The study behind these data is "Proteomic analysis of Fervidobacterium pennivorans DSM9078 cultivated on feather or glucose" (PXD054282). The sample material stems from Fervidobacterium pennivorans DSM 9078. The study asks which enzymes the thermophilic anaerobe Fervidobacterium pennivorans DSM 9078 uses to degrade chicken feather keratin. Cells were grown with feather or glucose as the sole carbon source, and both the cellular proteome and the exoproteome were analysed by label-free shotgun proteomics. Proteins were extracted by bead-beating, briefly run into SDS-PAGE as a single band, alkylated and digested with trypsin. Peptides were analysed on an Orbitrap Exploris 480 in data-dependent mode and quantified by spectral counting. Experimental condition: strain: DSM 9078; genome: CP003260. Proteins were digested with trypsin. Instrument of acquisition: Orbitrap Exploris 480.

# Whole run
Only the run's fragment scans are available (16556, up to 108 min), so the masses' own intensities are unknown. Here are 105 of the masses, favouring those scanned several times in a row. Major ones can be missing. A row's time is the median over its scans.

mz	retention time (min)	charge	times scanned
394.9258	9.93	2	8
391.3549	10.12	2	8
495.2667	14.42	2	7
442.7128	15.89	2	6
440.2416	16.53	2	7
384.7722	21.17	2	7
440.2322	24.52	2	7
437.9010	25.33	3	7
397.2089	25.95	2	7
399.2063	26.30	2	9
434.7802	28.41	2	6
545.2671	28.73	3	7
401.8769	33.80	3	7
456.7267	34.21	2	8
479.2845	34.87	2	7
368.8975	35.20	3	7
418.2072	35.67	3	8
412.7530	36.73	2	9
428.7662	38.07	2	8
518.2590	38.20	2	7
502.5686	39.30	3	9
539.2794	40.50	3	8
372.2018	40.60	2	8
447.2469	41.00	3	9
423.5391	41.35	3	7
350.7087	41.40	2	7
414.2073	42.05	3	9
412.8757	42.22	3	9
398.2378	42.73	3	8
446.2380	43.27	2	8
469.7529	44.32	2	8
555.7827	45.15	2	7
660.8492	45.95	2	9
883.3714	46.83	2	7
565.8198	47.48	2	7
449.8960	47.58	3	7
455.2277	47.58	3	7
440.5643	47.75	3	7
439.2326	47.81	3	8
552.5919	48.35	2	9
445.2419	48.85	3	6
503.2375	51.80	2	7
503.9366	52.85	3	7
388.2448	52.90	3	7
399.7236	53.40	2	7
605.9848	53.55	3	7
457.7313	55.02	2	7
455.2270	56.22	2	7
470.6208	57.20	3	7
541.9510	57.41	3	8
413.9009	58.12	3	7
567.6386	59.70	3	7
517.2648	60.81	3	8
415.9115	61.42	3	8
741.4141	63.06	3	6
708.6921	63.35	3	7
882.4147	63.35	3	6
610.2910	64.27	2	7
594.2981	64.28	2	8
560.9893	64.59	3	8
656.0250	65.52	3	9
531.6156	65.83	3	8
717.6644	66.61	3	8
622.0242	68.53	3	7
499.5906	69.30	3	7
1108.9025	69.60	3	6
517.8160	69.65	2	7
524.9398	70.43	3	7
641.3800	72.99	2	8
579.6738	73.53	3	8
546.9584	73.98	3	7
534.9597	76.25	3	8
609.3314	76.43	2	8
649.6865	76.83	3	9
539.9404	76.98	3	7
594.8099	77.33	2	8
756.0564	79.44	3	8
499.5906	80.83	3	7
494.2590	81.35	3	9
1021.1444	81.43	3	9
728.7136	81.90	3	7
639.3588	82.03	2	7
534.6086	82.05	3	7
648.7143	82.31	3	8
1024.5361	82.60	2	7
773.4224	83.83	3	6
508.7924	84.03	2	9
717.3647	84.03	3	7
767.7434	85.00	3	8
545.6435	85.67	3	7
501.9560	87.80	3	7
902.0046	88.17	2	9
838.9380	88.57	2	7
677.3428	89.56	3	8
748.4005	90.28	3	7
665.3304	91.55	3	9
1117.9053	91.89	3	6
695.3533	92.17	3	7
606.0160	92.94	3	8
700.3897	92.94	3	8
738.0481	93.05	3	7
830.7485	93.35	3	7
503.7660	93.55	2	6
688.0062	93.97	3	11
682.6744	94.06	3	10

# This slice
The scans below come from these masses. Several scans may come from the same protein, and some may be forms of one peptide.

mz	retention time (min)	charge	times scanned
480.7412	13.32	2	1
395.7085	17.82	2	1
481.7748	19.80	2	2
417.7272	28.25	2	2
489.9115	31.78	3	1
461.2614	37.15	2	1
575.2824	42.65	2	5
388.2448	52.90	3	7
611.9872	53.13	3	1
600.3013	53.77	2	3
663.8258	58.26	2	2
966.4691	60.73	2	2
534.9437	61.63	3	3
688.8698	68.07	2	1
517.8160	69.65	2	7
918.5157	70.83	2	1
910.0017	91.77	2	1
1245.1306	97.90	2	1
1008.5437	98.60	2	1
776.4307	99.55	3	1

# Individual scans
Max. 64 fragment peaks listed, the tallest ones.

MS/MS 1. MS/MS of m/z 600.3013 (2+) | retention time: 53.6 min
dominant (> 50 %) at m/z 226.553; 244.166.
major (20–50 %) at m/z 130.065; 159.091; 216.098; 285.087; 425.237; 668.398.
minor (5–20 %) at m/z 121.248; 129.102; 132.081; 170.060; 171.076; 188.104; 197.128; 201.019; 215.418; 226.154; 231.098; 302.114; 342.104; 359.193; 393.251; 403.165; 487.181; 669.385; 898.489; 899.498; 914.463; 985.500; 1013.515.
Annotation: [(244.166, "y2"), (159.091, "W immonium"), (425.237, "PVID internal"), (668.398, "y6"), (302.114, "b2"), (899.498, "y8 isotope"), (898.489, "y8"), (226.154, "y2-18"), (1013.515, "y9"), (129.102, "y1-18"), (403.165, "b3"), (359.193, "y3")]
Top hit: WDTEPVIDPK - firm, 99%

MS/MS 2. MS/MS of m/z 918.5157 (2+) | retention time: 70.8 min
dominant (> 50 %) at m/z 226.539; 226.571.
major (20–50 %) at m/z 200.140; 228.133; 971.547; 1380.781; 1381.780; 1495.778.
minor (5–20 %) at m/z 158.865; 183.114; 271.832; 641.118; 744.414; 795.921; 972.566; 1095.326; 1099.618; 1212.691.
Annotation: [(200.140, "a2"), (228.133, "b2"), (1381.780, "y13 isotope"), (1380.781, "y13"), (971.547, "y9"), (1212.691, "y11")]
Top hit: QVIDPAIQVQGDNVVIK - good, 90%

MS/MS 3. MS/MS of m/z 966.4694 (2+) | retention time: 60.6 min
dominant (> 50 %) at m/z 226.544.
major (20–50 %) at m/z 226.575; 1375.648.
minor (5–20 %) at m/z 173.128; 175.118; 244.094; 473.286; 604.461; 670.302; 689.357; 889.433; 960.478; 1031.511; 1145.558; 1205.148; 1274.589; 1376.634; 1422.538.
Annotation: [(1375.648, "y13"), (960.478, "y9"), (889.433, "y8"), (1274.589, "y12"), (689.357, "y6"), (1145.558, "y11"), (173.128, "a2"), (473.286, "y4"), (175.118, "y1"), (244.094, "DQ internal"), (1031.511, "y10")]
Top hit: SLDQLTENAAAETDAQVR - firm, 99%

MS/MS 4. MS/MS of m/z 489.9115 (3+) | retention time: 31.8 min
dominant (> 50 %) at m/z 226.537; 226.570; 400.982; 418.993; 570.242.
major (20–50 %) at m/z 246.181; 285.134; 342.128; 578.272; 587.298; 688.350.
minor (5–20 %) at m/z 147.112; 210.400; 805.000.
Annotation: [(570.242, "b5"), (688.350, "y6"), (285.134, "b2"), (587.298, "y5"), (342.128, "PED internal"), (246.181, "y2"), (147.112, "y1")]
Top hit: FHNGNPLTPEDVK - firm, 99%

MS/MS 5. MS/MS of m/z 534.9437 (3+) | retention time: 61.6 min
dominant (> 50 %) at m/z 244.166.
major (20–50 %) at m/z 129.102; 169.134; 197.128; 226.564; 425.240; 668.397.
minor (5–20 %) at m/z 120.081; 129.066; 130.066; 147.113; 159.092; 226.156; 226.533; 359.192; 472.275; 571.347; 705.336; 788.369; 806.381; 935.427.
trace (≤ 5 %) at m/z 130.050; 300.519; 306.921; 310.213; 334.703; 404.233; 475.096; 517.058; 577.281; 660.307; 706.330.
Compared with scan 1, the neutral mass is about 403.22 Da heavier. The peaks in common include that scan's y2, y3 and y6. Moved by the same mass: that scan's b2 to 705.336 (b6 here), b3 to 806.381 (b7 here).
Annotation: [(244.166, "y2"), (425.240, "PVID internal"), (129.102, "y1-18"), (668.397, "y6"), (197.128, "PV internal"), (169.134, "PV-28 internal"), (120.081, "F immonium"), (147.113, "y1"), (806.381, "b7"), (705.336, "b6"), (788.369, "b7-18"), (226.156, "y2-18"), (935.427, "b8"), (359.192, "y3"), (129.066, "b2"), (472.275, "y4"), (159.092, "W immonium"), (571.347, "y5"), (334.703, "y6^2+"), (310.213, "PVI internal"), (577.281, "FKWD internal"), (404.233, "b4")]
Top hit: AGFKWDTEPVIDPK - firm, 99%

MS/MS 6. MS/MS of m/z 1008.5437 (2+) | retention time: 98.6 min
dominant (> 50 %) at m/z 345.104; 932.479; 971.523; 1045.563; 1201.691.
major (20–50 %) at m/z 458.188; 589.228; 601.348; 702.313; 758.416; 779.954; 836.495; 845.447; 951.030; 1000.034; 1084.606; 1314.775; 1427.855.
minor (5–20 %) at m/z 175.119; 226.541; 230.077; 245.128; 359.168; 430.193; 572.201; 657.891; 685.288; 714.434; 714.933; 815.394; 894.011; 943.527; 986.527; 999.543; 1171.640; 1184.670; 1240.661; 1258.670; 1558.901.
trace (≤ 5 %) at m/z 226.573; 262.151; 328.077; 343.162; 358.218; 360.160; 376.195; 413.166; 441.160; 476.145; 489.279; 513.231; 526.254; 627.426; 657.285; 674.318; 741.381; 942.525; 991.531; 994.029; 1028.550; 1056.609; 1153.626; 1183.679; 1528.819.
Annotation: none
Top hit: unidentified

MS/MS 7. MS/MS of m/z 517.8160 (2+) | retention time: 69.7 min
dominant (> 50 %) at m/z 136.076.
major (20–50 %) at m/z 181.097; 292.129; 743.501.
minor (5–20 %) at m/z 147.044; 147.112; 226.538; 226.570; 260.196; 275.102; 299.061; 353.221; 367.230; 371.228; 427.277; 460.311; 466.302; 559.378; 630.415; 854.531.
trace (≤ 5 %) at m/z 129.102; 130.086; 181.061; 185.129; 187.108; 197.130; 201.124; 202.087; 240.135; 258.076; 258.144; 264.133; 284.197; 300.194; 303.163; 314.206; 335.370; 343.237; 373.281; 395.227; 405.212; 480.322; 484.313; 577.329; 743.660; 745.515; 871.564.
Annotation: [(136.076, "Y immonium"), (743.501, "y7"), (292.129, "b2"), (630.415, "y6"), (275.102, "b2-17"), (854.531, "y8-17"), (460.311, "y4"), (260.196, "y2"), (147.112, "y1"), (427.277, "y8-18^2+"), (559.378, "y5"), (371.228, "LAVS internal"), (871.564, "y8"), (373.281, "y3"), (258.144, "AVS internal"), (129.102, "y1-18"), (284.197, "LAV internal"), (405.212, "b3"), (130.086, "y1-17"), (185.129, "LA internal"), (187.108, "VS internal"), (264.133, "a2"), (314.206, "SLL internal"), (201.124, "SL internal"), (240.135, "AVS-18 internal")]
Top hit: YQLAVSLLK - firm, 99%

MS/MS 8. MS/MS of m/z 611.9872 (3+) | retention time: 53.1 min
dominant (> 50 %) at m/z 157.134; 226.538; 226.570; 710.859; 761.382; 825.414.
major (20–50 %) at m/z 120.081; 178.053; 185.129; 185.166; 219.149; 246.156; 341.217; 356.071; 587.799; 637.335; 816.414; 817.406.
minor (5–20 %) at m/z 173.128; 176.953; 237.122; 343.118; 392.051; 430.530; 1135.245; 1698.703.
Annotation: [(761.382, "y13^2+"), (157.134, "a2"), (825.414, "y14^2+"), (710.859, "y12^2+"), (816.414, "y7"), (637.335, "y11^2+"), (246.156, "y2"), (587.799, "y10^2+"), (185.129, "b2"), (120.081, "F immonium")]
Top hit: ALQTFVSRDDVNIEAR - good, 90%

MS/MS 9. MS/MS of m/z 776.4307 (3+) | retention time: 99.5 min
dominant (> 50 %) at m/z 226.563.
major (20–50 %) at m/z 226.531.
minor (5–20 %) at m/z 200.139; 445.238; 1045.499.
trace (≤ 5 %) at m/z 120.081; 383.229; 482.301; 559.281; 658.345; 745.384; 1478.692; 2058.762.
Annotation: [(200.139, "a2"), (445.238, "y4"), (1045.499, "y9"), (559.281, "y5"), (745.384, "y7"), (120.081, "F immonium"), (383.229, "PTLA internal"), (658.345, "y6")]
Top hit: NLPTLAVTVLLFNWSVNPNSK - good, 90%

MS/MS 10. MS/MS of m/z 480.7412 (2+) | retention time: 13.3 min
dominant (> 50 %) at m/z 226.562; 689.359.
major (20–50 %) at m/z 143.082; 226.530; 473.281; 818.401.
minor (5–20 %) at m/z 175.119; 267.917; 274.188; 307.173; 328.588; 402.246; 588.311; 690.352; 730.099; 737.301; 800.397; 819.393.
Compared with scan 3, the neutral mass is about 971.46 Da lighter. Shared peaks include that scan's y1, y4 and y6.
Annotation: [(689.359, "y6"), (143.082, "b2"), (818.401, "y7"), (473.281, "y4"), (175.119, "y1"), (588.311, "y5"), (800.397, "y7-18"), (402.246, "y3"), (274.188, "y2")]
Top hit: AAETDAQVR - firm, 99%

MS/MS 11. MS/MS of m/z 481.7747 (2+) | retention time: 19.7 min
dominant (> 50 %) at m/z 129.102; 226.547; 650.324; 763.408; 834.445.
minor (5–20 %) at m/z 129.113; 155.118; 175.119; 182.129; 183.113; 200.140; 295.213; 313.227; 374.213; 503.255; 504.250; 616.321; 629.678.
Annotation: [(834.445, "y7"), (763.408, "y6"), (650.324, "y5"), (374.213, "y3"), (503.255, "y4"), (175.119, "y1"), (183.113, "b2-17"), (200.140, "b2"), (295.213, "b3-18"), (129.113, "R immonium"), (313.227, "b3"), (182.129, "b2-18")]
Top hit: KAIFEAQR - firm, 99%

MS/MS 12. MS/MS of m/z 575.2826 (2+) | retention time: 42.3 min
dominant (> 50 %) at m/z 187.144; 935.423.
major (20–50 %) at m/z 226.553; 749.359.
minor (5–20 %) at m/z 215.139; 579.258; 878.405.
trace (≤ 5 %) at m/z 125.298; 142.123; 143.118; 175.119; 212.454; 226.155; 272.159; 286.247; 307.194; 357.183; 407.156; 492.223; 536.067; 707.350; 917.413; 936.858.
Annotation: [(187.144, "a2"), (935.423, "y9"), (749.359, "y7"), (215.139, "b2"), (579.258, "y5"), (878.405, "y8"), (175.119, "y1"), (917.413, "y9-18"), (492.223, "y4"), (272.159, "b3")]
Top hit: TIGEGLSMGER - firm, 99%

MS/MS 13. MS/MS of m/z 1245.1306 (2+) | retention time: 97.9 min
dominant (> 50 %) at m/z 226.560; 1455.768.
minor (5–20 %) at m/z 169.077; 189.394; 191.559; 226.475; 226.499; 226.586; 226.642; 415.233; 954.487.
Annotation: [(1455.768, "y12"), (954.487, "y8")]
Top hit: FVVDNC(cam)LSVPLYQPTATYVFR - tentative, 60% / something else - tentative, 40%

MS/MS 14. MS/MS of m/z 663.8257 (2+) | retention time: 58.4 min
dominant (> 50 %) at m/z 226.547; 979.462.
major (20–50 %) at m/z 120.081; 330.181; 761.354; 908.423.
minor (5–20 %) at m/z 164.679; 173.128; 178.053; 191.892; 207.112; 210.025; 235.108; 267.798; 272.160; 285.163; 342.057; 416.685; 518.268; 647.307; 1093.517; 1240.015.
Annotation: [(979.462, "y9"), (908.423, "y8"), (761.354, "y7"), (120.081, "F immonium"), (330.181, "b3-18"), (518.268, "y5"), (235.108, "b2"), (647.307, "y6"), (272.160, "SIA internal"), (207.112, "a2")]
Top hit: FSIAFNEGNTAR - firm, 99%

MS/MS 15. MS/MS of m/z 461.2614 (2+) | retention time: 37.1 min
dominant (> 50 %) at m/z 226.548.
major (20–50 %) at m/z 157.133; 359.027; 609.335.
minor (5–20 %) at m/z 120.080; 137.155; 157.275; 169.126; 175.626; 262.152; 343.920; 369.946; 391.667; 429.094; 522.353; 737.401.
Annotation: [(157.133, "a2"), (609.335, "y5"), (737.401, "y6"), (120.080, "F immonium"), (262.152, "y2")]
Top hit: ALQTFVSR - good, 90%

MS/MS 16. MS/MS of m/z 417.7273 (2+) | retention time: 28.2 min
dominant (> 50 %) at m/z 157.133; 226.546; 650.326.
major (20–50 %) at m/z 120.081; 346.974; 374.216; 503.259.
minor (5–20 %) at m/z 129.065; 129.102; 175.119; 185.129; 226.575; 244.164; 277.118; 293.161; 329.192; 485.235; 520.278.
Relative to scan 11, this peptide measures about 128.09 Da lighter. The peaks in common include scan 11's y1, y3, y4 and y5. Moved by the same mass: scan 11's b3 to 185.129 (b2 here).
Annotation: [(650.326, "y5"), (157.133, "a2"), (120.081, "F immonium"), (374.216, "y3"), (503.259, "y4"), (185.129, "b2"), (175.119, "y1"), (277.118, "FE internal")]
Top hit: AIFEAQR - good, 95%

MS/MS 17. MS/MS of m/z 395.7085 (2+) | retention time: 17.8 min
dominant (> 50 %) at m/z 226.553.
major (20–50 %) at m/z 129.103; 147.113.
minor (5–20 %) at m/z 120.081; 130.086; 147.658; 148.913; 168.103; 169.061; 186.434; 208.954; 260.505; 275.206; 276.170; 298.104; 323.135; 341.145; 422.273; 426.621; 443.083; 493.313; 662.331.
Annotation: [(129.103, "y1-18"), (147.113, "y1"), (120.081, "F immonium"), (298.104, "b3"), (130.086, "y1-17"), (493.313, "y4"), (275.206, "y2"), (169.061, "b2"), (422.273, "y3")]
Top hit: (pyro)-QGEAFKK - firm, 99%

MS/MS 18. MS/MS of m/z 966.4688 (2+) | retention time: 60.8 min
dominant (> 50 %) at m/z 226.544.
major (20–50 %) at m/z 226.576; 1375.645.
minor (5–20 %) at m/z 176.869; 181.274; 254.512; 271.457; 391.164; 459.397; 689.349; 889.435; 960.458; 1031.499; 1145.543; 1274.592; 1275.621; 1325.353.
Same precursor as scan 3 and at about the same time. Recurring here: that scan's y6, y8, y9, y10, y11, y12 and y13.
Annotation: [(1375.645, "y13"), (960.458, "y9"), (1031.499, "y10"), (889.435, "y8"), (1145.543, "y11"), (1274.592, "y12"), (689.349, "y6")]
Top hit: SLDQLTENAAAETDAQVR - good, 90%

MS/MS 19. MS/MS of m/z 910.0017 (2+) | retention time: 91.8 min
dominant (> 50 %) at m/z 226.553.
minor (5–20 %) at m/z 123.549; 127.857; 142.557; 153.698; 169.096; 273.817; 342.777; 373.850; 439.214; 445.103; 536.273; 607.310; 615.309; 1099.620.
Annotation: [(536.273, "b5"), (607.310, "b6"), (1099.620, "y10"), (439.214, "b4")]
Top hit: (pyro)-QVIDPAIQVQGDNVVIK - good, 90%

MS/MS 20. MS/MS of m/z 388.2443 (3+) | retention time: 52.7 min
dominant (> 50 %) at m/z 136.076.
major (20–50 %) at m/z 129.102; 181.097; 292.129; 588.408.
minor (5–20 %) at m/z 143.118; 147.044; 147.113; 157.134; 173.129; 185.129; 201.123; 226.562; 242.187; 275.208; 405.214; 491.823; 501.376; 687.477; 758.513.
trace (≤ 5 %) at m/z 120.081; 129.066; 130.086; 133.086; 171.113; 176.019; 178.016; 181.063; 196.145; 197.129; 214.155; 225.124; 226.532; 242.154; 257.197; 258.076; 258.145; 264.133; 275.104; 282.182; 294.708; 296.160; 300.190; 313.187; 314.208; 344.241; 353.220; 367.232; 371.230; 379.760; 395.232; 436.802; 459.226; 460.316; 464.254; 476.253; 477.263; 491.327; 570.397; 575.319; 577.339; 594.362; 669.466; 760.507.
Relative to scan 7, the neutral mass is about 128.09 Da heavier. Recurring here: scan 7's b2, b3 and y1. Moved by the same mass: scan 7's y3 to 501.376 (y4 here), y4 to 588.408 (y5 here), y5 to 687.477 (y6 here), y6 to 758.513 (y7 here).
Annotation: [(136.076, "Y immonium"), (129.102, "y1-18"), (588.408, "y5"), (292.129, "b2"), (275.208, "y2"), (758.513, "y7"), (687.477, "y6"), (157.134, "LA-28 internal"), (185.129, "LA internal"), (242.187, "LK internal"), (405.214, "b3"), (147.113, "y1"), (143.118, "AV-28 internal"), (491.823, "y9-17^2+"), (501.376, "y4"), (173.129, "SL-28 internal"), (201.123, "SL internal"), (130.086, "y1-17"), (275.104, "b2-17"), (476.253, "b4"), (379.760, "y7^2+"), (491.327, "y9-18^2+"), (294.708, "y5^2+"), (257.197, "y2-18"), (371.230, "LAVS internal"), (282.182, "VSL-18 internal"), (344.241, "y6^2+"), (314.208, "SLL internal"), (171.113, "AV internal"), (459.226, "b4-17"), (300.190, "VSL internal"), (313.187, "QLA internal"), (575.319, "b5"), (570.397, "y5-18"), (264.133, "a2"), (669.466, "y6-18"), (258.145, "AVS internal")]
Top hit: YQLAVSLLKK - firm, 99%

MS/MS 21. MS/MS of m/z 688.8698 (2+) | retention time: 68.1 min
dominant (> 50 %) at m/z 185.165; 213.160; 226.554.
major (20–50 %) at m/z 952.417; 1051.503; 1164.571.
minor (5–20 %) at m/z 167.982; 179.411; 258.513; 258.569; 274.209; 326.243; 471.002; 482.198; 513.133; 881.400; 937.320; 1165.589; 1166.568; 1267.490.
Annotation: [(185.165, "a2"), (213.160, "b2"), (952.417, "y7"), (1051.503, "y8"), (1164.571, "y9"), (326.243, "b3"), (881.400, "y6")]
Top hit: VILVANENYWR - good, 90%

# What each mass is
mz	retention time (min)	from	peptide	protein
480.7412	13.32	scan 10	AAETDAQVR	ABC-type dipeptide transport system, periplasmic component (H9UAA2)
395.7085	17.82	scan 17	(pyro)-QGEAFKK	ABC-type dipeptide transport system, periplasmic component (H9UAA2)
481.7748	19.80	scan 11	KAIFEAQR	ABC-type dipeptide transport system, periplasmic component (H9UDD8)
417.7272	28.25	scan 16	AIFEAQR	ABC-type dipeptide transport system, periplasmic component (H9UDD8)
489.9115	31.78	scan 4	FHNGNPLTPEDVK	ABC-type dipeptide transport system, periplasmic component (H9UAA2)
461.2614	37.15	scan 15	ALQTFVSR	Ribosome-associated protein Y (PSrp-1) (H9UB80)
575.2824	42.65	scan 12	TIGEGLSMGER	ABC-type dipeptide transport system, periplasmic component (H9UDD8)
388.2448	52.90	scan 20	YQLAVSLLKK	ABC-type dipeptide transport system, periplasmic component (H9UDD8)
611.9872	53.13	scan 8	ALQTFVSRDDVNIEAR	Ribosome-associated protein Y (PSrp-1) (H9UB80)
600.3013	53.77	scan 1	WDTEPVIDPK	ABC-type dipeptide transport system, periplasmic component (H9UDD8)
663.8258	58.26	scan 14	FSIAFNEGNTAR	ABC-type dipeptide transport system, periplasmic component (H9UAA2)
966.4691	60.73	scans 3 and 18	SLDQLTENAAAETDAQVR	ABC-type dipeptide transport system, periplasmic component (H9UAA2)
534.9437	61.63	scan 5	AGFKWDTEPVIDPK	ABC-type dipeptide transport system, periplasmic component (H9UDD8)
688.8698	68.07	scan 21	VILVANENYWR	ABC-type dipeptide transport system, periplasmic component (H9UAA2)
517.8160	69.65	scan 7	YQLAVSLLK	ABC-type dipeptide transport system, periplasmic component (H9UDD8)
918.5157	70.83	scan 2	QVIDPAIQVQGDNVVIK	ABC-type dipeptide transport system, periplasmic component (H9UAA2)
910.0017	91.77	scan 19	(pyro)-QVIDPAIQVQGDNVVIK	ABC-type dipeptide transport system, periplasmic component (H9UAA2)
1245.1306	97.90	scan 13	FVVDNC(cam)LSVPLYQPTATYVFR (uncertain)	ABC-type dipeptide transport system, periplasmic component (H9UAA2), if the peptide is right
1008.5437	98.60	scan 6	unknown	-
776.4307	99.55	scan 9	NLPTLAVTVLLFNWSVNPNSK	ABC-type dipeptide transport system, periplasmic component (H9UAA2)

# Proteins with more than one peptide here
- Scans 1, 5, 7, 11, 12, 16 and 20: 7 peptides of ABC-type dipeptide transport system, periplasmic component (Ferpe_1462, H9UDD8). These scans cover residues 381-415 and 548-555 of its 604 residues.
- Scans 2, 3, 4, 9, 10, 14, 17, 18, 19 and 21: 8 peptides of ABC-type dipeptide transport system, periplasmic component (Ferpe_0304, H9UAA2). These scans cover residues 102-114, 179-195, 270-280, 332-352, 443-454, 526-532 and 545-562 of its 616 residues. Scan 13 may belong here too.
- Scans 8 and 15: 2 peptides of Ribosome-associated protein Y (PSrp-1) (Ferpe_0644, H9UB80). These scans cover residues 30-45 of its 184 residues.